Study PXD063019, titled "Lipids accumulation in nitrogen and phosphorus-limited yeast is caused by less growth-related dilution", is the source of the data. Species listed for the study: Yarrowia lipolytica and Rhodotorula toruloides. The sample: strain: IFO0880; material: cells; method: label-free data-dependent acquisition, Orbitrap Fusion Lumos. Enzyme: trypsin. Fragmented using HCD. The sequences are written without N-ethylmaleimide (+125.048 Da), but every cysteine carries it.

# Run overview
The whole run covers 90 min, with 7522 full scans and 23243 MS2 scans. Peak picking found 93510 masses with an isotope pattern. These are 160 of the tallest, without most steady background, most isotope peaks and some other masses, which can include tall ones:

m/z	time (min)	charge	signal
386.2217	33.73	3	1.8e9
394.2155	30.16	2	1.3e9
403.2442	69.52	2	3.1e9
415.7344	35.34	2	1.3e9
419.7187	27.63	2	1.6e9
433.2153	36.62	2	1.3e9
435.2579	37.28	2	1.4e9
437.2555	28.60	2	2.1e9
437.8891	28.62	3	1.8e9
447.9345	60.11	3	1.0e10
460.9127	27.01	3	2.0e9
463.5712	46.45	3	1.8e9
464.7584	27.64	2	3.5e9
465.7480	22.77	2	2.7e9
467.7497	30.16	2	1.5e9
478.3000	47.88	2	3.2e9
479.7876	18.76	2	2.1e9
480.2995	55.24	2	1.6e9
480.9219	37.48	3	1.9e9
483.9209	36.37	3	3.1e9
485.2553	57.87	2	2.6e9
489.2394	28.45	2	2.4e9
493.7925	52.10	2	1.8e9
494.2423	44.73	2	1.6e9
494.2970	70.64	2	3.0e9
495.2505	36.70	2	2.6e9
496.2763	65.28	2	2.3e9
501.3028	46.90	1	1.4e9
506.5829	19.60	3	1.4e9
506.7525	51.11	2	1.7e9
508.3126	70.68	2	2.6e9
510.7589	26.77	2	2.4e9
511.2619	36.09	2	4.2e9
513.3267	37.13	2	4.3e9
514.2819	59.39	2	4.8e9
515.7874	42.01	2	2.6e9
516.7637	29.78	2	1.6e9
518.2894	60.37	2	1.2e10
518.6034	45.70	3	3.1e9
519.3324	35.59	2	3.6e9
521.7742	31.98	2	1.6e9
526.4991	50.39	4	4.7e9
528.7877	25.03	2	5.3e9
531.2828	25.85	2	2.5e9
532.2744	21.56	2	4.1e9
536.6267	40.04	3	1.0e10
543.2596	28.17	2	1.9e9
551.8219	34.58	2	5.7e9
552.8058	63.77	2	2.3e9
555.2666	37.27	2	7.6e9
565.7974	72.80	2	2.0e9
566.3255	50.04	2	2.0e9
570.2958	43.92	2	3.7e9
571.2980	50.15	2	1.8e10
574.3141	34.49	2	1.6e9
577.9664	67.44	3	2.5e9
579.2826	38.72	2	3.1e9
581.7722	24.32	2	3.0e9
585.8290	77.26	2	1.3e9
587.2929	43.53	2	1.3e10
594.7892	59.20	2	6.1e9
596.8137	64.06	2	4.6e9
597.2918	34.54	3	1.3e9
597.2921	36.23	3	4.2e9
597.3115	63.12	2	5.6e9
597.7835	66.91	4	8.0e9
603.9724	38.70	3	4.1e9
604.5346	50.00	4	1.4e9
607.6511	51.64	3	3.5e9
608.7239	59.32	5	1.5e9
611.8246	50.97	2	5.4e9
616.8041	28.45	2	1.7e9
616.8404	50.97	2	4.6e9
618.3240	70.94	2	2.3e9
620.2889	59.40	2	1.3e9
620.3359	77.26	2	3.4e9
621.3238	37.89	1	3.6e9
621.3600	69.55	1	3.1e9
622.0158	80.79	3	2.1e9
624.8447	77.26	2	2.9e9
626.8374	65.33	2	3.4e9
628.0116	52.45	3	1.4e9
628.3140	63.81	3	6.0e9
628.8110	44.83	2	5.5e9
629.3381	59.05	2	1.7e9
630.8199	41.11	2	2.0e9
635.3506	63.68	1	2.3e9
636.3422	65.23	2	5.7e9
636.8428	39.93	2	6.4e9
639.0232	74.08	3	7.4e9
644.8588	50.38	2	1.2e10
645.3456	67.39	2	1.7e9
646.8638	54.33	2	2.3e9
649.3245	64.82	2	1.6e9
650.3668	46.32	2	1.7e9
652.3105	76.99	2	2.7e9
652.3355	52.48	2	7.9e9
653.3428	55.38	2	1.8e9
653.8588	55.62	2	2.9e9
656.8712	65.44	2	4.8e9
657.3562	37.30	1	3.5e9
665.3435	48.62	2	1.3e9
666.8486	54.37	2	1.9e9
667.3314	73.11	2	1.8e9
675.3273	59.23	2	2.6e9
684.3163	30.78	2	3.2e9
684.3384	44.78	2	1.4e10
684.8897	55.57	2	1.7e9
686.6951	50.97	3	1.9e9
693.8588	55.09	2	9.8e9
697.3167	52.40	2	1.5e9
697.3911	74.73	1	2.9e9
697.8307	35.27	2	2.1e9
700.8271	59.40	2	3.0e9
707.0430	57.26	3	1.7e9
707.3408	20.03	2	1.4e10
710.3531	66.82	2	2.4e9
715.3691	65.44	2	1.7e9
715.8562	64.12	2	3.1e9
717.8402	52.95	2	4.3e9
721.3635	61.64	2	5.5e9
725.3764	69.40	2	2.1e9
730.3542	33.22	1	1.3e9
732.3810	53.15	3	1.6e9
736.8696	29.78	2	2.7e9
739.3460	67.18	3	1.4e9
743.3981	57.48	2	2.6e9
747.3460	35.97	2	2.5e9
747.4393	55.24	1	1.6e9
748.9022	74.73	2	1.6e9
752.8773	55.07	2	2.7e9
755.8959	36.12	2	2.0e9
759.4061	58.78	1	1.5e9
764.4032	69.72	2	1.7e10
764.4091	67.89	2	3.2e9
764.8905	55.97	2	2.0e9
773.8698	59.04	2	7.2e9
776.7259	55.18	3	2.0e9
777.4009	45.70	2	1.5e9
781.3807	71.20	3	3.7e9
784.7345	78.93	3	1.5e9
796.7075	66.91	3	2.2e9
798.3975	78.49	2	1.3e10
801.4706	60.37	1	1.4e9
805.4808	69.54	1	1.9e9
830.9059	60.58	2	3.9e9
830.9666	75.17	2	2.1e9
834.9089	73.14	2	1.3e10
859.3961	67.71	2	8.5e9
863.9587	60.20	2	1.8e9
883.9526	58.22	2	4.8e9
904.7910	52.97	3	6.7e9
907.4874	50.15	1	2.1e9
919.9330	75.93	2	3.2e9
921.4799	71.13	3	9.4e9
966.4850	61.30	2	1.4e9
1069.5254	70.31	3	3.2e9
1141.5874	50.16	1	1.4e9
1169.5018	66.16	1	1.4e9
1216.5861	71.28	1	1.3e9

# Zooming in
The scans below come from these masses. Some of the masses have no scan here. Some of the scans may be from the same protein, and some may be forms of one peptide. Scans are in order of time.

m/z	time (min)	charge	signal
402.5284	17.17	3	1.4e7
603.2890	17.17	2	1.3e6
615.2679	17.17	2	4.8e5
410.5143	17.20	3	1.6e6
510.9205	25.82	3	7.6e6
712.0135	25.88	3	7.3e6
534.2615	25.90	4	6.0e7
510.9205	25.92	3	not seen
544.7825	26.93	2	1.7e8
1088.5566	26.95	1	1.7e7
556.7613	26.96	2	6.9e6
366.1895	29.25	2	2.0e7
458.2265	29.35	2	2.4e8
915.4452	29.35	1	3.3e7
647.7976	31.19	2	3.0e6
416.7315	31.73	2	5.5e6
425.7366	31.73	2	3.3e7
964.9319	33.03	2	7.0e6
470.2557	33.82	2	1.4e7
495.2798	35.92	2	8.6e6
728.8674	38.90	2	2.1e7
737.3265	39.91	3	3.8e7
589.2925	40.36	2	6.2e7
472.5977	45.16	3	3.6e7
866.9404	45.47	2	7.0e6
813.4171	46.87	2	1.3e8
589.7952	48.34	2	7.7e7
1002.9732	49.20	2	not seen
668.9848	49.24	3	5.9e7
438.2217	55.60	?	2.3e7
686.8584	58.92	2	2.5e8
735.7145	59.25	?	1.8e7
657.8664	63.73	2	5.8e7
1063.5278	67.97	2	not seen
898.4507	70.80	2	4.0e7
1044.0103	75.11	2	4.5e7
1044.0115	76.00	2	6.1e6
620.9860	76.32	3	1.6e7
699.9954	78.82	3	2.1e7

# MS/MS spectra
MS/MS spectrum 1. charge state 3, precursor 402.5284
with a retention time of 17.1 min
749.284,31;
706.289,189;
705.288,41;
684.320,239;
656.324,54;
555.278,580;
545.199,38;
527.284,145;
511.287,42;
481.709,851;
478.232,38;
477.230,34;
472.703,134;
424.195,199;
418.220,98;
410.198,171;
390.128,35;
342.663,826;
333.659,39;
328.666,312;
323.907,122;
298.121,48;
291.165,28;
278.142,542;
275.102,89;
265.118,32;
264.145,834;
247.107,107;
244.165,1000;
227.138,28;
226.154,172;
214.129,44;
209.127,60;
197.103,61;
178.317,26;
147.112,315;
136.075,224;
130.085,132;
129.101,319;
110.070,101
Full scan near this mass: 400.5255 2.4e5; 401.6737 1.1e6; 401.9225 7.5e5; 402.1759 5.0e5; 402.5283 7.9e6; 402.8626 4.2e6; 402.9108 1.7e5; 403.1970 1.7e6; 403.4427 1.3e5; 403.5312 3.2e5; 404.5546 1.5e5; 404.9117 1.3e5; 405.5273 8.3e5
Potential peptides:
  GRFGHEYDPK 0.99
Protein: Sas10 C-terminal domain-containing protein (AAT19DRAFT_11213, A0A2S9ZXJ6)
Peak annotations:
110.070 imm. H
129.101 y1-H2O
130.085 y1-NH3
136.075 imm. Y
147.112 y1
197.103 b2-NH3
214.129 b2
226.154 y2-H2O
227.138 y2-NH3
244.165 y2
278.142 b5^2+
333.659 b6-H2O^2+
342.663 b6^2+
418.220 b4
424.195 b7^2+
472.703 b8-H2O^2+
481.709 b8^2+
527.284 a5
545.199 internal HEYD
555.278 b5
656.324 a6
684.320 b6

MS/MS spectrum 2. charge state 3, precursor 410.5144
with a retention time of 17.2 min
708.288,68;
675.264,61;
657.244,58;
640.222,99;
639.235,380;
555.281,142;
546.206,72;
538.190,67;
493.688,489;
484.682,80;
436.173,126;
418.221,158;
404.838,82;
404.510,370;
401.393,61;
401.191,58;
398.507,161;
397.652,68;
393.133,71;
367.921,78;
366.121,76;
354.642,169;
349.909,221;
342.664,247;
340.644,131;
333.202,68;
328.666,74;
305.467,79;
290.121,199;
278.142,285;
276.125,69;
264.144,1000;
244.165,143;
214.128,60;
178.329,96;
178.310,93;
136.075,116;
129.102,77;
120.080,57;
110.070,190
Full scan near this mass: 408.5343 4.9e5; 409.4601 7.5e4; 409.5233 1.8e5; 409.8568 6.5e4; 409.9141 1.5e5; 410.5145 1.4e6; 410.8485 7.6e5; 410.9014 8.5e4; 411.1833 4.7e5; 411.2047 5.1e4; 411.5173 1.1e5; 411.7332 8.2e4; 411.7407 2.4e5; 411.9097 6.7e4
Compared with scan 1, this peptide measures about 23.96 Da heavier. Recurring here: that scan's b2, b4, b5, b5^2+ and y2. Shifted by that mass, divided by the ion's charge: scan 1's b6 to 708.288, b6^2+ to 354.642, b7^2+ to 436.173, b8^2+ to 493.688.
Potential peptides:
  GRFGHEYDPK with an aluminium ion in place of three protons (+23.958 Da) (unlocalised) 0.90
Protein: Sas10 C-terminal domain-containing protein (AAT19DRAFT_11213, A0A2S9ZXJ6)
Peak annotations:
110.070 imm. H
120.080 imm. F
129.102 y1-H2O
136.075 imm. Y
214.128 b2
244.165 y2
278.142 b5^2+
333.202 a3
354.642 b6^2+
397.652 y6-H2O^2+
401.191 b4-NH3
404.510 parent-H2O^3+
404.838 parent-NH3^3+
418.221 b4
436.173 b7^2+
484.682 b8-H2O^2+
493.688 b8^2+
555.281 b5
657.244 y5-H2O
675.264 y5
708.288 b6

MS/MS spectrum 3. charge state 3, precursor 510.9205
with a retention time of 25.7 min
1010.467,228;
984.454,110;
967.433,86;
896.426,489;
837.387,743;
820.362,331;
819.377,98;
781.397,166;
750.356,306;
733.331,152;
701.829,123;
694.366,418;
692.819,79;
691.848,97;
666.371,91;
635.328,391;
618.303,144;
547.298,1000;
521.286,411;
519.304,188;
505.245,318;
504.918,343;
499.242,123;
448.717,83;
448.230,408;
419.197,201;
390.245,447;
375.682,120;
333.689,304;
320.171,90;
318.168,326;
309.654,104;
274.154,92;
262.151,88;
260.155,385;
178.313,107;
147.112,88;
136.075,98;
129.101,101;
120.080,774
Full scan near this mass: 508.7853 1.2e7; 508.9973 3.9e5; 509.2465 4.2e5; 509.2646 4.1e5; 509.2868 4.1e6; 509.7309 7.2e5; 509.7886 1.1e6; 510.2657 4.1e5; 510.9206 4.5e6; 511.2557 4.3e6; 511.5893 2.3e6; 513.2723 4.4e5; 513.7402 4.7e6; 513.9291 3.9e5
Potential peptides:
  YRQVFSDNMSRK 0.98
Protein: DNA topoisomerase 2 (FGENESH: predicted gene_6.11, A0A0K3CE66)
Peak annotations:
120.080 imm. F
129.101 y1-H2O
136.075 imm. Y
147.112 y1
274.154 b4^2+
309.654 y5-NH3^2+
318.168 y5^2+
320.171 b2
375.682 y6^2+
390.245 y3
419.197 y7^2+
448.230 b3
448.717 b7^2+
504.918 parent-H2O^3+
505.245 parent-NH3^3+
519.304 a4
521.286 y4
547.298 b4
618.303 y5-NH3
635.328 y5
666.371 a5
692.819 b11^2+
694.366 b5
733.331 y6-NH3
750.356 y6
781.397 b6
819.377 y7-H2O
820.362 y7-NH3
837.387 y7
896.426 b7
967.433 y8-NH3
984.454 y8
1010.467 b8

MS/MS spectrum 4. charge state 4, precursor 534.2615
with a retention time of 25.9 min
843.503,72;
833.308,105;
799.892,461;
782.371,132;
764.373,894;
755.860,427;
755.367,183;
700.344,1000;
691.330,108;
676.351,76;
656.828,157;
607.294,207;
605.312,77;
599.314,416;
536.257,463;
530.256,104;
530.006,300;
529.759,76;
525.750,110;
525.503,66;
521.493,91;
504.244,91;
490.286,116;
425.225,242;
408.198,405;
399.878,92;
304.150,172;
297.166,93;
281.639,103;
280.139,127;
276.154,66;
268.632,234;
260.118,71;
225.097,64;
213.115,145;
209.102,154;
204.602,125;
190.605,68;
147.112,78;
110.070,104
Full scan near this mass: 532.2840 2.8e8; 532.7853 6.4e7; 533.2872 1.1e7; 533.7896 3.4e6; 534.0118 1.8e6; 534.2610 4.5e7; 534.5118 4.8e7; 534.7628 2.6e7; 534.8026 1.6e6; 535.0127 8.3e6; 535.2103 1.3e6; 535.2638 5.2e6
Potential peptides:
  HAAQQAQSDIRDHADTLEK 0.99
Protein: Structural maintenance of chromosomes protein 4 (FGENESH: predicted gene_9.458, A0A0K3CPZ1)
Peak annotations:
110.070 imm. H
147.112 y1
204.602 b4^2+
209.102 b2
260.118 b5-NH3^2+
268.632 b5^2+
276.154 y2
280.139 b3
304.150 b6^2+
399.878 y10^3+
408.198 b4
490.286 y4
525.750 b10^2+
529.759 parent-H2O^4+
530.006 parent-NH3^4+
530.256 parent-NH3^4+ 13C
536.257 b5
599.314 y10^2+
605.312 y5
607.294 b6
656.828 y11^2+
676.351 y6
700.344 y12^2+
755.367 y13-H2O^2+
755.860 y13-NH3^2+
764.373 y13^2+
799.892 y14^2+

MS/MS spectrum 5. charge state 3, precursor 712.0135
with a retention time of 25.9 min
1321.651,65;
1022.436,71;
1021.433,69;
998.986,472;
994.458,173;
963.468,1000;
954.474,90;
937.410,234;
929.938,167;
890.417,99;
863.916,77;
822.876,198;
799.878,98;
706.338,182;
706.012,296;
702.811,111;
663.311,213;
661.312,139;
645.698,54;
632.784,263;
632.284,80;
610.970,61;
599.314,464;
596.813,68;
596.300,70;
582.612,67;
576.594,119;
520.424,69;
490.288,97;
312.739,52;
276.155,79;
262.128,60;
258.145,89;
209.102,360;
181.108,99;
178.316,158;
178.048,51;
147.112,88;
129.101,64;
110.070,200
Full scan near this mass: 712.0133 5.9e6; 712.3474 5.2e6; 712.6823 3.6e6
The same neutral mass as scan 4, in a different charge state and at about the same time. Shared peaks include that scan's b2, y1, y2, y4, y10^2+ and y14^2+.
Potential peptides:
  HAAQQAQSDIRDHADTLEK 0.99
Protein: Structural maintenance of chromosomes protein 4 (FGENESH: predicted gene_9.458, A0A0K3CPZ1)
Peak annotations:
110.070 imm. H
129.101 y1-H2O
147.112 y1
181.108 a2
209.102 b2
258.145 y2-H2O
262.128 b3-H2O
276.155 y2
490.288 y4
599.314 y10^2+
661.312 b12^2+
706.012 parent-H2O^3+
706.338 parent-NH3^3+
799.878 y14^2+
822.876 b15^2+
863.916 y15^2+
929.938 b17^2+
937.410 b9
954.474 y17-H2O^2+
963.468 y17^2+
994.458 b18^2+
998.986 y18^2+

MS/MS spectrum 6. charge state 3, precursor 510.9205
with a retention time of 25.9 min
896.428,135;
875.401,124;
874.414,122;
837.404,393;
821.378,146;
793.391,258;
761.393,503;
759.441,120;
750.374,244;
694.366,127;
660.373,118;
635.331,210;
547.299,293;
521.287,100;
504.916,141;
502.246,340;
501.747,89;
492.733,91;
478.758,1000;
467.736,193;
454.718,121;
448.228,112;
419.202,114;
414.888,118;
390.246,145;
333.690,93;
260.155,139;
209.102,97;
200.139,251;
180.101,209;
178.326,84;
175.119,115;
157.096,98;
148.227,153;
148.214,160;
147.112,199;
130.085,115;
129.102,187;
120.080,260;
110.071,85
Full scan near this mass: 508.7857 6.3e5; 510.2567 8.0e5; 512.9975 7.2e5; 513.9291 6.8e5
Same precursor as scan 3 and at about the same time. Shared peaks include scan 3's b4, b5, b7, y1, y3, y4, y5 and y7^2+.
Potential peptides:
  YRQVFSDNMSRK 0.99
Protein: DNA topoisomerase 2 (FGENESH: predicted gene_6.11, A0A0K3CE66)
Peak annotations:
120.080 imm. F
129.102 y1-H2O
130.085 y1-NH3
147.112 y1
390.246 y3
419.202 y7^2+
448.228 b3
492.733 y8^2+
504.916 parent-H2O^3+
521.287 y4
547.299 b4
635.331 y5
694.366 b5
896.428 b7

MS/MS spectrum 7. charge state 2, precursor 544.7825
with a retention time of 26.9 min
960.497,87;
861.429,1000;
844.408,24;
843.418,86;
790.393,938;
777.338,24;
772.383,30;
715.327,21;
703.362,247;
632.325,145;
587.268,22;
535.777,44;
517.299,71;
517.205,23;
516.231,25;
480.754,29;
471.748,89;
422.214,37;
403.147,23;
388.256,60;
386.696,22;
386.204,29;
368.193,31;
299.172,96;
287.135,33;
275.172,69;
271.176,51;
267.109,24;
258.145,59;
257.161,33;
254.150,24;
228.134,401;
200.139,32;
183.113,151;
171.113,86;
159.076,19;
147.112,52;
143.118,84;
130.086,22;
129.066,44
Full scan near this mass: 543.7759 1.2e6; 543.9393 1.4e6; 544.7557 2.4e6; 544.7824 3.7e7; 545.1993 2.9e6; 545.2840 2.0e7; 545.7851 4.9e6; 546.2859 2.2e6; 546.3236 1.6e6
Potential peptides:
  GAVASADELQK 0.99
Protein: RHTO0S10e05688g1_1 (RHTO0S_10e05688g, A0A061B6Z9)
Peak annotations:
129.066 b2
130.086 y1-NH3
143.118 internal AV-CO
147.112 y1
159.076 internal AS
171.113 internal AV
200.139 a3
228.134 b3
257.161 y2-H2O
258.145 y2-NH3
271.176 a4
275.172 y2
299.172 b4
368.193 b5-H2O
386.204 b5
386.696 y7-H2O^2+
388.256 y3
403.147 internal SADE
422.214 y8-H2O^2+
471.748 y9-H2O^2+
480.754 y9^2+
517.299 y4
535.777 parent-H2O^2+
632.325 y5
703.362 y6
772.383 y7-H2O
790.393 y7
843.418 y8-H2O
844.408 y8-NH3
861.429 y8
960.497 y9

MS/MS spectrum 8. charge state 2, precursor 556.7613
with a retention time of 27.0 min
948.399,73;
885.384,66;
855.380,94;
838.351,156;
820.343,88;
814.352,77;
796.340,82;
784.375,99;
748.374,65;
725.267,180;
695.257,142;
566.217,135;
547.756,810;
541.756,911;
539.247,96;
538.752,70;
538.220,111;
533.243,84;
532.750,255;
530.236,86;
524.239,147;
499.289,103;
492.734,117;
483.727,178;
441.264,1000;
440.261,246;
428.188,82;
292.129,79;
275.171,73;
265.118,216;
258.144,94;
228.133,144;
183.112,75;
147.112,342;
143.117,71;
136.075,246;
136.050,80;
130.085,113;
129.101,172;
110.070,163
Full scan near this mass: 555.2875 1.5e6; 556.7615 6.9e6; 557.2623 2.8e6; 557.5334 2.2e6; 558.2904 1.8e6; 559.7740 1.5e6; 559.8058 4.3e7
Against scan 7, the neutral mass is about 23.96 Da heavier. The peaks in common include scan 7's b3, y1 and y2. Shifted by that mass, divided by the ion's charge: that scan's y7 to 814.352, y8 to 885.384, y9^2+ to 492.734.
Potential peptides:
  GAVASADELQK plus an aluminium ion in place of three protons (+23.958 Da), site not determined 0.90
Protein: RHTO0S10e05688g1_1 (RHTO0S_10e05688g, A0A061B6Z9)
Peak annotations:
129.101 y1-H2O
130.085 y1-NH3
147.112 y1
228.133 b3
258.144 y2-NH3
275.171 y2
483.727 y9-H2O^2+
492.734 y9^2+
499.289 y4-H2O
547.756 parent-H2O^2+
725.267 b8
796.340 y7-H2O
814.352 y7
820.343 b9-H2O
838.351 b9
885.384 y8
948.399 b10-H2O

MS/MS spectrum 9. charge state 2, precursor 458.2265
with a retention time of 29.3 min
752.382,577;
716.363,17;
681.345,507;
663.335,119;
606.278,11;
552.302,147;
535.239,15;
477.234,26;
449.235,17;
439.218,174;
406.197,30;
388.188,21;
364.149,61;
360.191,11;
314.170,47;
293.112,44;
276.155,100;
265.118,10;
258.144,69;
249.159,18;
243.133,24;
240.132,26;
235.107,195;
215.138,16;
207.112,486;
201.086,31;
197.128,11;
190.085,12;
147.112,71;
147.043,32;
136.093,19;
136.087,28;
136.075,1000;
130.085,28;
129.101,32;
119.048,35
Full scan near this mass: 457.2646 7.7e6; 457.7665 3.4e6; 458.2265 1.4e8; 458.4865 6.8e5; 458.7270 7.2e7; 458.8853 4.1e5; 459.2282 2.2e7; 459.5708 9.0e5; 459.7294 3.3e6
Potential peptides:
  YAELYEK 0.99
Protein: BY PROTMAP: gi|472587260|gb|EMS24759.1| heat shock protein Hsp90 [Rhodosporidium toruloides NP11] gi|647401187|emb|CDR47262.1| RHTO0S14e01200g1_1 [Rhodosporidium toruloides] (FGENESH: predicted gene_2.550, A0A0K3CAF4)
Peak annotations:
129.101 y1-H2O
130.085 y1-NH3
136.075 imm. Y
147.112 y1
201.086 internal AE
207.112 a2
215.138 internal EL-CO
235.107 b2
243.133 internal EL
258.144 y2-H2O
265.118 internal YE-CO
276.155 y2
293.112 internal YE
314.170 internal AEL
364.149 b3
388.188 internal ELY-H2O
406.197 internal ELY
439.218 y3
477.234 b4
535.239 internal ELYE
552.302 y4
663.335 y5-H2O
681.345 y5
752.382 y6

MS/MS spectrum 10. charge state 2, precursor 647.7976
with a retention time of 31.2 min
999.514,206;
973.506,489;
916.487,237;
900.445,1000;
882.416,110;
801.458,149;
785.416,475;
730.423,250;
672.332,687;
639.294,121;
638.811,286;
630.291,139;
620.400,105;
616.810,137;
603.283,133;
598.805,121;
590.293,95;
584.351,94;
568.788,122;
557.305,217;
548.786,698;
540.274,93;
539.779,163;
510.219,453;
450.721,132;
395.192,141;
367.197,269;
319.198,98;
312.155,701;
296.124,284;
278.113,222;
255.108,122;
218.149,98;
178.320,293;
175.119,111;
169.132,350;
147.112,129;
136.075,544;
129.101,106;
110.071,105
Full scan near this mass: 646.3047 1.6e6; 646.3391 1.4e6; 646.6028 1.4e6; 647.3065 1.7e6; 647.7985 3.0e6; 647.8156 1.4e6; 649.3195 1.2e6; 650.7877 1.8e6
Potential peptides: no peptide assigned

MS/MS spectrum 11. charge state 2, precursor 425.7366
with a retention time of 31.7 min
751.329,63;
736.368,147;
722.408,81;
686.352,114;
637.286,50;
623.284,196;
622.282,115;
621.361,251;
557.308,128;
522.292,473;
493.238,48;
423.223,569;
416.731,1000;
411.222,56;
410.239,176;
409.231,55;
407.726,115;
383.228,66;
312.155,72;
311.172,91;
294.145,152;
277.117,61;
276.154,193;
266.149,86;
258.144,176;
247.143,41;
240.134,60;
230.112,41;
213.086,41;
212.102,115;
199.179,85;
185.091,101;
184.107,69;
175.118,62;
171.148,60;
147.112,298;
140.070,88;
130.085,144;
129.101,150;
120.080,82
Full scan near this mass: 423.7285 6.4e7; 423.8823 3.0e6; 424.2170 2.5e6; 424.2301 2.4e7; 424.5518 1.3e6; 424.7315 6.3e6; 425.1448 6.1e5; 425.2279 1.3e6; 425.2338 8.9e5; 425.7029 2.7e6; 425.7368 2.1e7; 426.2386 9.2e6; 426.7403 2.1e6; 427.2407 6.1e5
Potential peptides:
  QTVVFEK 0.99
Protein: DNA topoisomerase 2 (FGENESH: predicted gene_6.11, A0A0K3CE66)
Peak annotations:
120.080 imm. F
129.101 y1-H2O
130.085 y1-NH3
147.112 y1
212.102 b2-H2O
213.086 b2-NH3
230.112 b2
247.143 internal VF
258.144 y2-H2O
276.154 y2
277.117 internal FE
311.172 b3-H2O
312.155 b3-NH3
410.239 b4-H2O
411.222 b4-NH3
416.731 parent-H2O^2+
423.223 y3
522.292 y4
557.308 b5-H2O
621.361 y5
686.352 b6-H2O
722.408 y6

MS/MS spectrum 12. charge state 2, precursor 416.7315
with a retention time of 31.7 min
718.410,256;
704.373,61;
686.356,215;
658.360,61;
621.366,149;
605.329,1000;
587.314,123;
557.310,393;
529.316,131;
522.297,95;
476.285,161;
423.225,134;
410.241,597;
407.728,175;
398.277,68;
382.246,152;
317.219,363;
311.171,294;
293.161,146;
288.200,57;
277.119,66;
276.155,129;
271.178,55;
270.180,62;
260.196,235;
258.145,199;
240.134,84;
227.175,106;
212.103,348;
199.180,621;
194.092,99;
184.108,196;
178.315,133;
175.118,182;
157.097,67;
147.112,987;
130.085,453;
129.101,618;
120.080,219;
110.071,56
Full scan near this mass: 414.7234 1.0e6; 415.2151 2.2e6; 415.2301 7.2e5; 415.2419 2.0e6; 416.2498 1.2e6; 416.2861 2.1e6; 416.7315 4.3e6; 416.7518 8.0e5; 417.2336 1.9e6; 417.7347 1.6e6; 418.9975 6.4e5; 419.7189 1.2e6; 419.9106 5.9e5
Compared with scan 11, this peptide measures about 18.01 Da lighter. Recurring here: that scan's y1, y2, y3, y4 and y5. Shifted by that mass: that scan's b2 to 212.103.
Potential peptides:
  QT(-18.01)VVFEK 0.90
Protein: DNA topoisomerase 2 (FGENESH: predicted gene_6.11, A0A0K3CE66)
Peak annotations:
120.080 imm. F
129.101 y1-H2O
130.085 y1-NH3
147.112 y1
184.108 a2
194.092 b2-H2O
212.103 b2
258.145 y2-H2O
276.155 y2
277.119 internal FE
293.161 b3-H2O
311.171 b3
382.246 a4
407.728 parent-H2O^2+
410.241 b4
423.225 y3
522.297 y4
529.316 a5
557.310 b5
621.366 y5
658.360 a6
686.356 b6

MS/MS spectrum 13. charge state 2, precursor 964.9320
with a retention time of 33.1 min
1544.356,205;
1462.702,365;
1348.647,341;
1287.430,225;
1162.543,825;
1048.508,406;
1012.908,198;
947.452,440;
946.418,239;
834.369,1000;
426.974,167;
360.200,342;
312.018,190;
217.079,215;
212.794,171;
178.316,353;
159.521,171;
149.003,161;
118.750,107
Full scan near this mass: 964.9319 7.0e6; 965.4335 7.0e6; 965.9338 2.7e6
Potential peptides:
  SESYNSVNTIGSSGAN(+0.98)GQR 0.85
  another sequence or form 0.15
Protein: FGENESH: predicted gene_6.347 protein (FGENESH: predicted gene_6.347, A0A0K3CCT2)
Peak annotations:
217.079 b2
360.200 y3
834.369 y9
947.452 y10
1048.508 y11
1162.543 y12
1348.647 y14
1462.702 y15

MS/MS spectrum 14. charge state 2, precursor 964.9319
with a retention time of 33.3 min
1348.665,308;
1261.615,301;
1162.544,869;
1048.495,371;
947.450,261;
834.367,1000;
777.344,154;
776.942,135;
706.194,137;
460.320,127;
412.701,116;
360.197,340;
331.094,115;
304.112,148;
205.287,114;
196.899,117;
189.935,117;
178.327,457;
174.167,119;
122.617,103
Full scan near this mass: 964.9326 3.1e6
Same precursor as scan 13 and at about the same time. The peaks in common include scan 13's y3, y9, y10, y11 and y12.
Potential peptides:
  SESYNSVNTIGSSGAN(+0.98)GQR 0.95
Protein: FGENESH: predicted gene_6.347 protein (FGENESH: predicted gene_6.347, A0A0K3CCT2)
Peak annotations:
304.112 b3
360.197 y3
777.344 y8
834.367 y9
947.450 y10
1048.495 y11
1162.544 y12
1261.615 y13

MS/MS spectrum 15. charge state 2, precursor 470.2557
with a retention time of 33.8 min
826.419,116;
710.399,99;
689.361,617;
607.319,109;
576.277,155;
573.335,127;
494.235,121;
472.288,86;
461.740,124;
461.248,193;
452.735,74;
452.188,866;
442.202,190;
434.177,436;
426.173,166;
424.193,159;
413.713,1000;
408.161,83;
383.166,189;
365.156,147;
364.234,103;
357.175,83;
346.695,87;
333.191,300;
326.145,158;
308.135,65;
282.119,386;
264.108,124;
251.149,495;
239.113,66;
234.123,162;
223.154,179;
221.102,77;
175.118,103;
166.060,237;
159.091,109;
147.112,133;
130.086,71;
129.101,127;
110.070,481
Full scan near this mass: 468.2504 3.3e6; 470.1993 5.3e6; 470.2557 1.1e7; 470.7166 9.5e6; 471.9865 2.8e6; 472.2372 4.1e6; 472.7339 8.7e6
Potential peptides:
  IHINEWK 0.99
Protein: FGENESH: predicted gene_6.347 protein (FGENESH: predicted gene_6.347, A0A0K3CCT2)
Peak annotations:
110.070 imm. H
129.101 y1-H2O
130.086 y1-NH3
147.112 y1
159.091 imm. W
223.154 a2
251.149 b2
333.191 y2
357.175 internal INE
364.234 b3
413.713 y6^2+
461.248 parent-H2O^2+
461.740 parent-NH3^2+
494.235 internal HINE
576.277 y4
607.319 b5
689.361 y5
826.419 y6

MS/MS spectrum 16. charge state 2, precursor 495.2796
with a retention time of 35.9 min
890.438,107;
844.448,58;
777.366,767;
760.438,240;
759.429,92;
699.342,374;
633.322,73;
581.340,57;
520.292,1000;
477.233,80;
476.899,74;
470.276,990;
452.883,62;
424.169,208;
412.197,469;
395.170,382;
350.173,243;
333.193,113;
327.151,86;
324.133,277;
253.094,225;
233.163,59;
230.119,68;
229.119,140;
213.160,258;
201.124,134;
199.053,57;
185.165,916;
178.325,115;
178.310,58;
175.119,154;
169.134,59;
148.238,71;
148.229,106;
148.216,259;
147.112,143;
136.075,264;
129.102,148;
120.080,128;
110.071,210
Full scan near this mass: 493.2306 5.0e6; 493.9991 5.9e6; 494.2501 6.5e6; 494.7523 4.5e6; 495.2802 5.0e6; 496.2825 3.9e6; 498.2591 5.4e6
Potential peptides: none found

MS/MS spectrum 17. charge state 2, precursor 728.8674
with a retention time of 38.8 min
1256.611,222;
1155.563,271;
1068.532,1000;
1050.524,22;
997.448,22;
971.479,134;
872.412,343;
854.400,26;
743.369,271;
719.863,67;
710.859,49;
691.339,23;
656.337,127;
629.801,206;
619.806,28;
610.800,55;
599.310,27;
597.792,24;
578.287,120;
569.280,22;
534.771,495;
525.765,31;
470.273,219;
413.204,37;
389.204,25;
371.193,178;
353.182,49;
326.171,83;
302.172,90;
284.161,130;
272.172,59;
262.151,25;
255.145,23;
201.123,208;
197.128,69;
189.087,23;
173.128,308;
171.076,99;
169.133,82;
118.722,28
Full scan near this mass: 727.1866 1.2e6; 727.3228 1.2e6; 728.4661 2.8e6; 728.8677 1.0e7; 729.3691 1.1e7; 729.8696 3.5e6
Potential peptides:
  SLTSPVESGEPTPR 0.99
Protein: Uncharacterized protein (AAT19DRAFT_9380, A0A2T0A222)
Peak annotations:
169.133 internal PV-CO
171.076 internal TS-H2O
173.128 a2
189.087 internal TS
197.128 internal PV
201.123 b2
255.145 y2-NH3
272.172 y2
284.161 b3-H2O
302.172 b3
326.171 internal PVE
371.193 b4-H2O
389.204 b4
413.204 internal SPVE
470.273 y4
525.765 y10-H2O^2+
534.771 y10^2+
569.280 y11-H2O^2+
578.287 y11^2+
599.310 y5
619.806 y12-H2O^2+
656.337 y6
719.863 parent-H2O^2+
743.369 y7
854.400 y8-H2O
872.412 y8
971.479 y9
1050.524 y10-H2O
1068.532 y10
1155.563 y11
1256.611 y12

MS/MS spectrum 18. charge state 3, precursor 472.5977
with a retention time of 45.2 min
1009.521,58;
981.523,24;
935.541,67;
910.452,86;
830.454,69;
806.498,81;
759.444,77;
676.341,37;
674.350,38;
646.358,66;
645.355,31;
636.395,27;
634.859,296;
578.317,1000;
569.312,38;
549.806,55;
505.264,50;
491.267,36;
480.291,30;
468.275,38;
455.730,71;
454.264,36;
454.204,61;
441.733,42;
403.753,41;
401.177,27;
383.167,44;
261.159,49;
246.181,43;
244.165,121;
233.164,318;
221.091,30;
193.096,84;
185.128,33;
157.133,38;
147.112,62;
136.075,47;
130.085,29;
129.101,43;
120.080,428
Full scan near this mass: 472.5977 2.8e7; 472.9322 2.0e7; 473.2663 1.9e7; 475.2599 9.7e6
Potential peptides:
  FLGYEGLRPHVK 0.99
Protein: Uncharacterized protein (FGENESH: predicted gene_12.47, A0A0K3CS67)
Peak annotations:
120.080 imm. F
129.101 y1-H2O
130.085 y1-NH3
136.075 imm. Y
147.112 y1
193.096 internal GY-CO
221.091 internal GY
233.164 a2
246.181 y2
261.159 b2
403.753 y7^2+
468.275 y8^2+
480.291 y4
549.806 y9^2+
569.312 y10-H2O^2+
578.317 y10^2+
634.859 y11^2+
636.395 y5
806.498 y7
935.541 y8

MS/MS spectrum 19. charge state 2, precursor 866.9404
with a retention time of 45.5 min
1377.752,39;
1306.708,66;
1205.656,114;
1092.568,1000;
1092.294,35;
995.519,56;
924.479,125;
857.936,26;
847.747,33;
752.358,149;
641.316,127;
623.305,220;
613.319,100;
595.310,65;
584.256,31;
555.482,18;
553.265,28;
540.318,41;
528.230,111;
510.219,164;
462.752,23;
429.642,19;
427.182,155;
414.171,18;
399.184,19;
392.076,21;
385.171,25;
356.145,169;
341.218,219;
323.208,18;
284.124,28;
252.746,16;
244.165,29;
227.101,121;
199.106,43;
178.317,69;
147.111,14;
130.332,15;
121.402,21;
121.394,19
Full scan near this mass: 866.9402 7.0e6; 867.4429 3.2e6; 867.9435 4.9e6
Potential peptides:
  PEEATLPAPTADAQPPK 0.99
Protein: FGENESH: predicted gene_9.27 protein (FGENESH: predicted gene_9.27, A0A0K3CK73)
Peak annotations:
147.111 y1
199.106 a2
227.101 b2
244.165 y2
323.208 y3-H2O
341.218 y3
356.145 b3
385.171 internal PTAD
399.184 a4
427.182 b4
510.219 b5-H2O
528.230 b5
540.318 y5
553.265 internal PAPTAD
613.319 a6
623.305 b6-H2O
641.316 b6
857.936 parent-H2O^2+
924.479 y9
995.519 y10
1092.568 y11
1205.656 y12
1306.708 y13
1377.752 y14

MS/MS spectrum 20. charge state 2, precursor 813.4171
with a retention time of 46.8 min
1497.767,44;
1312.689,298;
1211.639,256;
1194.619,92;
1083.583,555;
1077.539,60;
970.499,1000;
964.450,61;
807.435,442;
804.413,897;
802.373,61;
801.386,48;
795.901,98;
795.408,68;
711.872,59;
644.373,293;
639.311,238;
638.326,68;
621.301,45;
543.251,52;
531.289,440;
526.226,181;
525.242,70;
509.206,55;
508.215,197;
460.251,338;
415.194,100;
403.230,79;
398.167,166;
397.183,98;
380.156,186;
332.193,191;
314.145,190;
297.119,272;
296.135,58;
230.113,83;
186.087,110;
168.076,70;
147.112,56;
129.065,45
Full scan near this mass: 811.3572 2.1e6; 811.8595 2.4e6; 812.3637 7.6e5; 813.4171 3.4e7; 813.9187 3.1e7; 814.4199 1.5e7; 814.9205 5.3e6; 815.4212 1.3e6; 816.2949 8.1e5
Potential peptides:
  QGQTQIYYIAGAGQK 0.99
Protein: BY PROTMAP: gi|472587260|gb|EMS24759.1| heat shock protein Hsp90 [Rhodosporidium toruloides NP11] gi|647401187|emb|CDR47262.1| RHTO0S14e01200g1_1 [Rhodosporidium toruloides] (FGENESH: predicted gene_2.550, A0A0K3CAF4)
Peak annotations:
129.065 internal AG
147.112 y1
168.076 b2-H2O
186.087 b2
230.113 internal QT
296.135 b3-H2O
297.119 b3-NH3
314.145 b3
332.193 y3
397.183 b4-H2O
398.167 b4-NH3
403.230 y4
415.194 b4
460.251 y5
525.242 b5-H2O
526.226 b5-NH3
531.289 y6
543.251 b5
638.326 b6-H2O
639.311 b6-NH3
644.373 y7
711.872 y13-H2O^2+
801.386 b7-H2O
802.373 b7-NH3
804.413 parent-H2O^2+
807.435 y8
964.450 b8-H2O
970.499 y9
1077.539 b9-H2O
1083.583 y10
1194.619 y11-NH3
1211.639 y11
1312.689 y12
1497.767 y14

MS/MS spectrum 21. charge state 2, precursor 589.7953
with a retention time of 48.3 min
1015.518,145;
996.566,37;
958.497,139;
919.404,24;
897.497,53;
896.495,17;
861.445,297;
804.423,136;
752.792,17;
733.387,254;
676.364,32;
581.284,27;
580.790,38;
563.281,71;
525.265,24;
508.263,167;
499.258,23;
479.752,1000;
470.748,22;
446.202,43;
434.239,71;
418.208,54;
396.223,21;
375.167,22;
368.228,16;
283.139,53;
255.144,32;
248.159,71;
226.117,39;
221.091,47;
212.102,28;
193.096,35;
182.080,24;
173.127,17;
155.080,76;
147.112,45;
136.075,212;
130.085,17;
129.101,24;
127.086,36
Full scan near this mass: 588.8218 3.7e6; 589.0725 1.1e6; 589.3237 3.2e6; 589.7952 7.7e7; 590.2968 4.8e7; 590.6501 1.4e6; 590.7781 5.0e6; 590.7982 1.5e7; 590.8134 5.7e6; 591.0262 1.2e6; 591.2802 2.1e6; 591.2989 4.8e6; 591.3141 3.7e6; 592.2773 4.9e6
Potential peptides:
  YGPGAGIEWTK 0.99
Protein: Uracil-DNA glycosylase (UNG1, A0A0K3CQ39)
Peak annotations:
127.086 internal GP-CO
129.101 y1-H2O
130.085 y1-NH3
136.075 imm. Y
147.112 y1
155.080 internal GP
193.096 a2
212.102 internal GPG
221.091 b2
226.117 internal PGA
248.159 y2
283.139 internal GPGA
375.167 b4
396.223 internal PGAGI
418.208 a5
434.239 y3
446.202 b5
470.748 y9-H2O^2+
479.752 y9^2+
499.258 y10-H2O^2+
508.263 y10^2+
525.265 internal PGAGIE
563.281 y4
580.790 parent-H2O^2+
581.284 parent-NH3^2+
676.364 y5
733.387 y6
804.423 y7
861.445 y8
958.497 y9
1015.518 y10

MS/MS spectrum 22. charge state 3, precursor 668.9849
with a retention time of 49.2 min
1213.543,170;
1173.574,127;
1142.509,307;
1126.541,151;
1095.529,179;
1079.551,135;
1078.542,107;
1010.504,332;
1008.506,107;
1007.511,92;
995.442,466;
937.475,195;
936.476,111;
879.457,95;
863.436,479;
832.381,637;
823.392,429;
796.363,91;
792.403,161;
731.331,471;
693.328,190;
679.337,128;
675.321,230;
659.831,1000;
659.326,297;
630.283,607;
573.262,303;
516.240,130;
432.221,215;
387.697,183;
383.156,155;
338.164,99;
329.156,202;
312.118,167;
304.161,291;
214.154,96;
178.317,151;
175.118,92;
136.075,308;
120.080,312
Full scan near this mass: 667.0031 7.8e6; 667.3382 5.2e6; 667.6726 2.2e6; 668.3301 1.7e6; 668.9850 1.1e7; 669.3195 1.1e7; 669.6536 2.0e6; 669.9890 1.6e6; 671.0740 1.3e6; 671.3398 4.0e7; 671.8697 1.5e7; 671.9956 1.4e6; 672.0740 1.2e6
Potential peptides:
  GHGGPVTSVAFYTTGGPDER 0.99
Protein: WD40-repeat-containing domain protein (AAT19DRAFT_15766, A0A2T0A4U2)
Peak annotations:
120.080 imm. F
136.075 imm. Y
175.118 y1
304.161 y2
338.164 b8-H2O^2+
387.697 b9-H2O^2+
432.221 b10^2+
516.240 y4
573.262 y5
630.283 y6
675.321 b8-H2O
693.328 b8
731.331 y7
792.403 b9
832.381 y8
863.436 b10
995.442 y9
1010.504 b11
1142.509 y10
1173.574 b12
1213.543 y11

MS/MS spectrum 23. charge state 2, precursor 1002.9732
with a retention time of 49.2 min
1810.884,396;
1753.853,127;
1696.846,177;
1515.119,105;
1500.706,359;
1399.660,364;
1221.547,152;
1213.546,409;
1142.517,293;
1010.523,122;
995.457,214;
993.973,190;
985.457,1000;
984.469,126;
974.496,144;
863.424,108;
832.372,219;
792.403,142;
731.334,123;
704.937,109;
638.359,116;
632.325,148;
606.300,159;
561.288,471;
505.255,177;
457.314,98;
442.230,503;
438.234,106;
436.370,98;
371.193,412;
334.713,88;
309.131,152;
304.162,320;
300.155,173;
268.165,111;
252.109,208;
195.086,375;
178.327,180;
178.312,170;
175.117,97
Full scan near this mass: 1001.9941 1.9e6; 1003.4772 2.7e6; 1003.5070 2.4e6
Same neutral mass as scan 22, in a different charge state and at about the same time. Shared peaks include scan 22's b11, y1, y2, y7, y8, y9, y10 and y11.
Potential peptides:
  GHGGPVTSVAFYTTGGPDER 0.99
Protein: WD40-repeat-containing domain protein (AAT19DRAFT_15766, A0A2T0A4U2)
Peak annotations:
175.117 y1
195.086 b2
252.109 b3
304.162 y2
309.131 b4
505.255 b6
606.300 b7
731.334 y7
792.403 b9
832.372 y8
863.424 b10
993.973 parent-H2O^2+
995.457 y9
1010.523 b11
1142.517 y10
1213.546 y11
1399.660 y13
1500.706 y14
1696.846 y16
1753.853 y17
1810.884 y18

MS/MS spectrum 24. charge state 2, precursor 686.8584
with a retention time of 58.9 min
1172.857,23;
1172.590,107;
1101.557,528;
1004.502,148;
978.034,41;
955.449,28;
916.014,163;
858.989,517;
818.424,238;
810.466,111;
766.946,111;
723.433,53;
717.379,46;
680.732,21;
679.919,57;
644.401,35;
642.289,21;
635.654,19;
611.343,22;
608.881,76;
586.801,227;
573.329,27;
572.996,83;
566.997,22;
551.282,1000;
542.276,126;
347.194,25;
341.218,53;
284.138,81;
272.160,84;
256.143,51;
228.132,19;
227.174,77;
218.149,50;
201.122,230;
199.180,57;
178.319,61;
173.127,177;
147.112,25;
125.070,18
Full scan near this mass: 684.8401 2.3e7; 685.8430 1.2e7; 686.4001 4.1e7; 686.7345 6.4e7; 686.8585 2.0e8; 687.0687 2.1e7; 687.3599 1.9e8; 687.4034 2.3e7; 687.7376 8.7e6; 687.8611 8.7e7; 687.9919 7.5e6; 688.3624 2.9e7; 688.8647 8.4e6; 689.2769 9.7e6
Potential peptides:
  SLAPWTEQIEAK 0.99
Protein: Structural maintenance of chromosomes protein 4 (FGENESH: predicted gene_9.458, A0A0K3CPZ1)
Peak annotations:
147.112 y1
173.127 a2
201.122 b2
218.149 y2
256.143 internal PW-CO
272.160 b3
284.138 internal PW
347.194 y3
542.276 y9-H2O^2+
551.282 y9^2+
586.801 y10^2+
642.289 internal PWTEQ
717.379 y6
818.424 y7
1004.502 y8
1101.557 y9
1172.590 y10

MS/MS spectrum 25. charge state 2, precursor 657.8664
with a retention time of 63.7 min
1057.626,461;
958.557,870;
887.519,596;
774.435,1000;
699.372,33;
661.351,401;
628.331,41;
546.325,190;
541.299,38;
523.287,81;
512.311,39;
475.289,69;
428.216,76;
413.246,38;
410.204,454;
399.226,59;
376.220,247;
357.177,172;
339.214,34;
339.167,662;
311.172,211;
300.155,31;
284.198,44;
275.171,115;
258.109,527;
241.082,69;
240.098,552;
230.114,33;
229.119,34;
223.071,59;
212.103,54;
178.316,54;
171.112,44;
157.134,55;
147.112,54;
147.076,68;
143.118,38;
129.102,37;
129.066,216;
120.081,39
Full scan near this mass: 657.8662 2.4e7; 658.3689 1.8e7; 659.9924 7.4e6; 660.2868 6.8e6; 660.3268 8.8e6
Potential peptides:
  EQVAIIDAVTGAK 0.99
Protein: BY PROTMAP: gi|472581288|gb|EMS19032.1| phenylacetyl-CoA ligase [Rhodosporidium toruloides NP11] gi|647399913|emb|CDR44894.1| RHTO0S10e02696g1_1 [Rhodosporidium toruloides] (FGENESH: predicted gene_6.288, A0A0K3CG56)
Peak annotations:
129.066 internal GA
129.102 y1-H2O
143.118 internal VA-CO
147.112 y1
171.112 internal VA
229.119 internal ID
230.114 a2
240.098 b2-H2O
241.082 b2-NH3
258.109 b2
275.171 y3
284.198 internal VAI
300.155 internal IDA
339.167 b3-H2O
357.177 b3
376.220 y4
399.226 internal IDAV
410.204 b4-H2O
428.216 b4
475.289 y5
523.287 b5-H2O
541.299 b5
546.325 y6
661.351 y7
774.435 y8
887.519 y9
958.557 y10
1057.626 y11

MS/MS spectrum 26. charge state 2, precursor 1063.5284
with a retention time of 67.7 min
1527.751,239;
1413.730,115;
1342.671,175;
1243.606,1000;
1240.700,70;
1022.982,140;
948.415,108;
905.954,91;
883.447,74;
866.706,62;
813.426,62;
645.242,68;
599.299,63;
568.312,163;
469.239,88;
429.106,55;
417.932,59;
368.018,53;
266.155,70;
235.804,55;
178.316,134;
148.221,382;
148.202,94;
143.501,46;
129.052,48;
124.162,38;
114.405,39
Potential peptides:
  SLDPSVNAVPVVEAEDDEIK 0.90
Protein: BY PROTMAP: gi|472587260|gb|EMS24759.1| heat shock protein Hsp90 [Rhodosporidium toruloides NP11] gi|647401187|emb|CDR47262.1| RHTO0S14e01200g1_1 [Rhodosporidium toruloides] (FGENESH: predicted gene_2.550, A0A0K3CAF4)
Peak annotations:
469.239 internal PSVNA
568.312 internal PSVNAV
599.299 b6
883.447 b9
905.954 y17^2+
948.415 y8
1243.606 y11
1342.671 y12
1527.751 y14

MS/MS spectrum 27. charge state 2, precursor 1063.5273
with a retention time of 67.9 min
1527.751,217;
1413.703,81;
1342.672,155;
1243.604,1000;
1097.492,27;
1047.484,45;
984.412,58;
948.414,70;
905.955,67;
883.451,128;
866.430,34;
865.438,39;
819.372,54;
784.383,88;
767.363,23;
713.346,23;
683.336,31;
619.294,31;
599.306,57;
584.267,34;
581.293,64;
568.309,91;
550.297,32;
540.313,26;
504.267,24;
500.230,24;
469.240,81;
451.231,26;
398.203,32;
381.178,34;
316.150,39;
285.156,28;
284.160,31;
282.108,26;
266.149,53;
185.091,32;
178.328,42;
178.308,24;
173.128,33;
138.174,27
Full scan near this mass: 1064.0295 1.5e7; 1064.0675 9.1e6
The same precursor as scan 26 and at about the same time. The peaks in common include scan 26's b6, b9, y8, y11, y12, y14 and y17^2+.
Potential peptides:
  SLDPSVNAVPVVEAEDDEIK 0.99
Protein: BY PROTMAP: gi|472587260|gb|EMS24759.1| heat shock protein Hsp90 [Rhodosporidium toruloides NP11] gi|647401187|emb|CDR47262.1| RHTO0S14e01200g1_1 [Rhodosporidium toruloides] (FGENESH: predicted gene_2.550, A0A0K3CAF4)
Peak annotations:
173.128 a2
185.091 internal PS
266.149 internal PSV-H2O
284.160 internal PSV
285.156 internal VNA
316.150 b3
398.203 internal PSVN
469.240 internal PSVNA
500.230 b5
504.267 y4
568.309 internal PSVNAV
581.293 b6-H2O
599.306 b6
619.294 y5
713.346 b7
767.363 b8-NH3
784.383 b8
819.372 y7
865.438 b9-H2O
866.430 b9-NH3
883.451 b9
905.955 y17^2+
948.414 y8
1047.484 y9
1243.604 y11
1342.672 y12
1413.703 y13
1527.751 y14

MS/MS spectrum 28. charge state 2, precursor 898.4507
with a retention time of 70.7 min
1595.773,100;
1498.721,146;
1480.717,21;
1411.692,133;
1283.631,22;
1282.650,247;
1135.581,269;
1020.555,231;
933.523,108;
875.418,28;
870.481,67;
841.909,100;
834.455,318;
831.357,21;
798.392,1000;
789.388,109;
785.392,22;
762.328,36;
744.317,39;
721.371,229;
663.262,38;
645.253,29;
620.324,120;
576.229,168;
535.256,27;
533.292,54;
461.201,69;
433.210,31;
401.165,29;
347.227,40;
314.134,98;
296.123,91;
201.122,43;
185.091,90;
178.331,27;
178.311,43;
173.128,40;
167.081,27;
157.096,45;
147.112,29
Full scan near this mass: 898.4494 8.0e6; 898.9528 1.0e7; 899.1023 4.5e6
Potential peptides:
  ISPSEFDSVLTSGETVK 0.99
Protein: FGENESH: predicted gene_6.347 protein (FGENESH: predicted gene_6.347, A0A0K3CCT2)
Peak annotations:
147.112 y1
157.096 internal SP-CO
167.081 internal SP-H2O
173.128 a2
185.091 internal SP
201.122 b2
296.123 internal PSE-H2O
314.134 internal PSE
347.227 y3
401.165 internal SPSE
461.201 internal PSEF
533.292 y5
576.229 internal PSEFD
620.324 y6
663.262 internal PSEFDS
721.371 y7
789.388 y15-H2O^2+
798.392 y15^2+
834.455 y8
841.909 y16^2+
933.523 y9
1020.555 y10
1135.581 y11
1282.650 y12
1411.692 y13
1480.717 y14-H2O
1498.721 y14
1595.773 y15

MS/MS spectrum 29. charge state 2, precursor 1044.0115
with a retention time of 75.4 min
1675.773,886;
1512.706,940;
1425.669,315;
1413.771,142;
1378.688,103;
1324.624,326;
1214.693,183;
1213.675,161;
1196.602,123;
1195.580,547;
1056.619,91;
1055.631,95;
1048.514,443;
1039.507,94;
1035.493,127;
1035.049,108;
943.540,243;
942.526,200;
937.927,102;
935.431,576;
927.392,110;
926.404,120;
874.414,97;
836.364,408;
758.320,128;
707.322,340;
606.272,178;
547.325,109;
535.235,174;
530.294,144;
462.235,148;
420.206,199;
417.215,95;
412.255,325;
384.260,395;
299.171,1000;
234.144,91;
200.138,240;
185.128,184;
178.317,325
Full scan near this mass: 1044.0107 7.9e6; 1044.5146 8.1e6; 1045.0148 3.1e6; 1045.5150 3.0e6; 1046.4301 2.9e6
Potential peptides:
  LANIYSTEFIVETADGESK 0.99
Protein: DNA topoisomerase 2 (FGENESH: predicted gene_6.11, A0A0K3CE66)
Peak annotations:
185.128 b2
234.144 y2
299.171 b3
384.260 a4
412.255 b4
420.206 y4
462.235 internal ANIY
535.235 y5
606.272 y6
707.322 y7
836.364 y8
935.431 y9
1035.493 parent-NH3^2+
1039.507 b9
1048.514 y10
1195.580 y11
1324.624 y12
1425.669 y13
1512.706 y14
1675.773 y15

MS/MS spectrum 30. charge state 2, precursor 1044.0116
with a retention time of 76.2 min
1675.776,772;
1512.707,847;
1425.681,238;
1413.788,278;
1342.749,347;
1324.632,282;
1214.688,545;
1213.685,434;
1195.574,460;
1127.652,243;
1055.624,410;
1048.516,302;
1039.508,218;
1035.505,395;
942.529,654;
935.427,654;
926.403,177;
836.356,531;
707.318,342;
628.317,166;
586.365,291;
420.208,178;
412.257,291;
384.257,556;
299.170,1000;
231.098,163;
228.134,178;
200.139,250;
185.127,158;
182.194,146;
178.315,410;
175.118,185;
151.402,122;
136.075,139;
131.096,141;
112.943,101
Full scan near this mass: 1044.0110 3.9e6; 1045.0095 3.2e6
The same precursor as scan 29. Shared peaks include that scan's y8, y9, y10, y11, y12, y13, y14 and y15.
Potential peptides:
  LANIYSTEFIVETADGESK 0.99
Protein: DNA topoisomerase 2 (FGENESH: predicted gene_6.11, A0A0K3CE66)
Peak annotations:
136.075 imm. Y
185.127 b2
200.139 internal NI-CO
228.134 internal NI
231.098 internal TE
299.170 b3
384.257 a4
412.257 b4
420.208 y4
707.318 y7
836.356 y8
935.427 y9
1035.505 parent-NH3^2+
1039.508 b9
1048.516 y10
1195.574 y11
1324.632 y12
1425.681 y13
1512.707 y14
1675.776 y15

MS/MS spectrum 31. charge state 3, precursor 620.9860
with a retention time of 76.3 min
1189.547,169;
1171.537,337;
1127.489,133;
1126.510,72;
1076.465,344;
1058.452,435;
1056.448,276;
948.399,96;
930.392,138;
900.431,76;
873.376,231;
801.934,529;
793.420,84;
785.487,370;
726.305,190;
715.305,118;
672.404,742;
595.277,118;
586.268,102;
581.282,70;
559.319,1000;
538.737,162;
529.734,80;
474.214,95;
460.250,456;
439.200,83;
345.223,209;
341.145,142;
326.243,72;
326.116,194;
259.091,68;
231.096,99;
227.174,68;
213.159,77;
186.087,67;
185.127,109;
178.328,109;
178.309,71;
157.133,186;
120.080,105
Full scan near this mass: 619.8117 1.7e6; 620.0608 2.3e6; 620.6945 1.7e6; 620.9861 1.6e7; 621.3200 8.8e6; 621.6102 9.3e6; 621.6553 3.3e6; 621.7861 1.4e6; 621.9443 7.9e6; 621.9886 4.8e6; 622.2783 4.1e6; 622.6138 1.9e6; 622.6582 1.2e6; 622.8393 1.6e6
Potential peptides:
  EEAEREFGQLLVDAVR 0.90
Protein: FGENESH: predicted gene_9.27 protein (FGENESH: predicted gene_9.27, A0A0K3CK73)
Peak annotations:
120.080 imm. F
186.087 internal GQ
213.159 internal LV
227.174 internal LL
231.096 a2
259.091 b2
326.243 internal LLV
345.223 y3
460.250 y4
529.734 b9-H2O^2+
538.737 b9^2+
559.319 y5
586.268 b10-H2O^2+
595.277 b10^2+
672.404 y6
726.305 b6-H2O
785.487 y7
793.420 y14-NH3^2+
801.934 y14^2+
873.376 b7-H2O
930.392 b8-H2O
948.399 b8
1058.452 b9-H2O
1076.465 b9
1171.537 b10-H2O
1189.547 b10

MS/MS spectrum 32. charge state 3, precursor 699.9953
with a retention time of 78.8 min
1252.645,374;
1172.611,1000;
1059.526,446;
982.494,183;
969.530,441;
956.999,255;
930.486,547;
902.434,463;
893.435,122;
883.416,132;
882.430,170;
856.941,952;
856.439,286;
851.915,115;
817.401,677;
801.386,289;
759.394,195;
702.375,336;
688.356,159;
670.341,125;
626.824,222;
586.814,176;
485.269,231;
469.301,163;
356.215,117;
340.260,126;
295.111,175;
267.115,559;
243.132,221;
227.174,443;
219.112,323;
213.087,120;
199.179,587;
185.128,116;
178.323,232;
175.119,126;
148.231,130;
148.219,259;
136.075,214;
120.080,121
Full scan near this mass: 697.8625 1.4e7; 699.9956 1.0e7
Potential peptides:
  YMTTFDSPDAPLAWAHFK 0.90
Protein: BY PROTMAP: gi|472587260|gb|EMS24759.1| heat shock protein Hsp90 [Rhodosporidium toruloides NP11] gi|647401187|emb|CDR47262.1| RHTO0S14e01200g1_1 [Rhodosporidium toruloides] (FGENESH: predicted gene_2.550, A0A0K3CAF4)
Peak annotations:
120.080 imm. F
136.075 imm. Y
267.115 a2
295.111 b2
485.269 y8^2+
626.824 y11^2+
670.341 y12^2+
688.356 y5
759.394 y6
801.386 y14^2+
851.915 y15^2+
893.435 y16-H2O^2+
902.434 y16^2+
969.530 y8
1252.645 y11

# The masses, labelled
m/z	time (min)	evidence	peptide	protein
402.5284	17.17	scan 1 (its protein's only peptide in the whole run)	GRFGHEYDPK	Sas10 C-terminal domain-containing protein (A0A2S9ZXJ6) (rests on one peptide)
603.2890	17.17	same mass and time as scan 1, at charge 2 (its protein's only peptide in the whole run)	GRFGHEYDPK	Sas10 C-terminal domain-containing protein (A0A2S9ZXJ6) (rests on one peptide)
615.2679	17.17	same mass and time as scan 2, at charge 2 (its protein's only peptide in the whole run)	GRFGHEYDPK with an aluminium ion in place of three protons (+23.958 Da) (unlocalised)	Sas10 C-terminal domain-containing protein (A0A2S9ZXJ6) (rests on one peptide)
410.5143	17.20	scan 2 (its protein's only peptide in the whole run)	GRFGHEYDPK and an aluminium ion in place of three protons (+23.958 Da), position not fixed by the fragments	Sas10 C-terminal domain-containing protein (A0A2S9ZXJ6) (rests on one peptide)
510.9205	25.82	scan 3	YRQVFSDNMSRK	DNA topoisomerase 2 (A0A0K3CE66)
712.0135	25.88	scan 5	HAAQQAQSDIRDHADTLEK	Structural maintenance of chromosomes protein 4 (A0A0K3CPZ1)
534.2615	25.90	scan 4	HAAQQAQSDIRDHADTLEK	Structural maintenance of chromosomes protein 4 (A0A0K3CPZ1)
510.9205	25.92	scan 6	YRQVFSDNMSRK	DNA topoisomerase 2 (A0A0K3CE66)
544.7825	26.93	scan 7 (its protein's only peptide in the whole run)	GAVASADELQK	RHTO0S10e05688g1_1 (A0A061B6Z9) (rests on one peptide)
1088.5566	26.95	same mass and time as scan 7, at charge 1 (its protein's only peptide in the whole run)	GAVASADELQK	RHTO0S10e05688g1_1 (A0A061B6Z9) (rests on one peptide)
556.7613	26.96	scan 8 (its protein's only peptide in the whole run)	GAVASADELQK with an aluminium ion in place of three protons (+23.958 Da); the site is not settled	RHTO0S10e05688g1_1 (A0A061B6Z9) (rests on one peptide)
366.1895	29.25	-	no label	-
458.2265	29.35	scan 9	YAELYEK	BY PROTMAP: gi|472587260|gb|EMS24759.1| heat shock protein Hsp90 [Rhodosporidium toruloides NP11] gi|647401187|emb|CDR47262.1| RHTO0S14e01200g1_1 [Rhodosporidium toruloides] (A0A0K3CAF4)
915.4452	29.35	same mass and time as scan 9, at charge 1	YAELYEK	BY PROTMAP: gi|472587260|gb|EMS24759.1| heat shock protein Hsp90 [Rhodosporidium toruloides NP11] gi|647401187|emb|CDR47262.1| RHTO0S14e01200g1_1 [Rhodosporidium toruloides] (A0A0K3CAF4)
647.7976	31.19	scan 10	no label	-
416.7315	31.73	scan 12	QT(-18.01)VVFEK	DNA topoisomerase 2 (A0A0K3CE66)
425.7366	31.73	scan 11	QTVVFEK	DNA topoisomerase 2 (A0A0K3CE66)
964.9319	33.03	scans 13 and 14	SESYNSVNTIGSSGAN(+0.98)GQR	FGENESH: predicted gene_6.347 protein (A0A0K3CCT2)
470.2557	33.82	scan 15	IHINEWK	FGENESH: predicted gene_6.347 protein (A0A0K3CCT2)
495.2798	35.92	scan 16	no label	-
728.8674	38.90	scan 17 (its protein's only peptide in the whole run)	SLTSPVESGEPTPR	Uncharacterized protein (A0A2T0A222) (rests on one peptide)
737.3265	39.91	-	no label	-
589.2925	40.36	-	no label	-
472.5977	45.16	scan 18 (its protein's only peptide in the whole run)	FLGYEGLRPHVK	Uncharacterized protein (A0A0K3CS67) (rests on one peptide)
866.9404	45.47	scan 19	PEEATLPAPTADAQPPK	FGENESH: predicted gene_9.27 protein (A0A0K3CK73)
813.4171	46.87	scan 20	QGQTQIYYIAGAGQK	BY PROTMAP: gi|472587260|gb|EMS24759.1| heat shock protein Hsp90 [Rhodosporidium toruloides NP11] gi|647401187|emb|CDR47262.1| RHTO0S14e01200g1_1 [Rhodosporidium toruloides] (A0A0K3CAF4)
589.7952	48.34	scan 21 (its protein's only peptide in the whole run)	YGPGAGIEWTK	UNG1 (rests on one peptide)
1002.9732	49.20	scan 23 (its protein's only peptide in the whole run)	GHGGPVTSVAFYTTGGPDER	WD40-repeat-containing domain protein (A0A2T0A4U2) (rests on one peptide)
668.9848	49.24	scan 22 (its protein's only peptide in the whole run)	GHGGPVTSVAFYTTGGPDER	WD40-repeat-containing domain protein (A0A2T0A4U2) (rests on one peptide)
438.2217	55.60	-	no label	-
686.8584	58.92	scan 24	SLAPWTEQIEAK	Structural maintenance of chromosomes protein 4 (A0A0K3CPZ1)
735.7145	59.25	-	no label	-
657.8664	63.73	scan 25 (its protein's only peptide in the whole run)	EQVAIIDAVTGAK	BY PROTMAP: gi|472581288|gb|EMS19032.1| phenylacetyl-CoA ligase [Rhodosporidium toruloides NP11] gi|647399913|emb|CDR44894.1| RHTO0S10e02696g1_1 [Rhodosporidium toruloides] (A0A0K3CG56) (rests on one peptide)
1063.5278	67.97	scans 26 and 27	SLDPSVNAVPVVEAEDDEIK	BY PROTMAP: gi|472587260|gb|EMS24759.1| heat shock protein Hsp90 [Rhodosporidium toruloides NP11] gi|647401187|emb|CDR47262.1| RHTO0S14e01200g1_1 [Rhodosporidium toruloides] (A0A0K3CAF4)
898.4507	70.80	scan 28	ISPSEFDSVLTSGETVK	FGENESH: predicted gene_6.347 protein (A0A0K3CCT2)
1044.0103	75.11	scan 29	LANIYSTEFIVETADGESK	DNA topoisomerase 2 (A0A0K3CE66)
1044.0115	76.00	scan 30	LANIYSTEFIVETADGESK	DNA topoisomerase 2 (A0A0K3CE66)
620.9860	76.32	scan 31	EEAEREFGQLLVDAVR	FGENESH: predicted gene_9.27 protein (A0A0K3CK73)
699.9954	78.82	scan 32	YMTTFDSPDAPLAWAHFK	BY PROTMAP: gi|472587260|gb|EMS24759.1| heat shock protein Hsp90 [Rhodosporidium toruloides NP11] gi|647401187|emb|CDR47262.1| RHTO0S14e01200g1_1 [Rhodosporidium toruloides] (A0A0K3CAF4)

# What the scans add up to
- Scans 3, 6, 11, 12, 29 and 30: 3 peptides of DNA topoisomerase 2 (FGENESH: predicted gene_6.11, A0A0K3CE66). These scans cover residues 277-307 and 434-440 of its 1591 residues.
- Scans 4, 5 and 24: 2 peptides of Structural maintenance of chromosomes protein 4 (FGENESH: predicted gene_9.458, A0A0K3CPZ1). These scans cover residues 807-825 and 868-879 of its 1719 residues.
- Scans 9, 20, 26, 27 and 32: 4 peptides of BY PROTMAP: gi|472587260|gb|EMS24759.1| heat shock protein Hsp90 [Rhodosporidium toruloides NP11] gi|647401187|emb|CDR47262.1| RHTO0S14e01200g1_1 [Rhodosporidium toruloides] (FGENESH: predicted gene_2.550, A0A0K3CAF4). These scans cover residues 256-275, 314-331, 439-445 and 490-504 of its 810 residues.
- Scans 13, 14, 15 and 28: 3 peptides of FGENESH: predicted gene_6.347 protein (FGENESH: predicted gene_6.347, A0A0K3CCT2). These scans cover residues 34-50, 188-206 and 1327-1333 of its 1510 residues.
- Scans 19 and 31: 2 peptides of FGENESH: predicted gene_9.27 protein (FGENESH: predicted gene_9.27, A0A0K3CK73). These scans cover residues 237-253 and 570-585 of its 789 residues.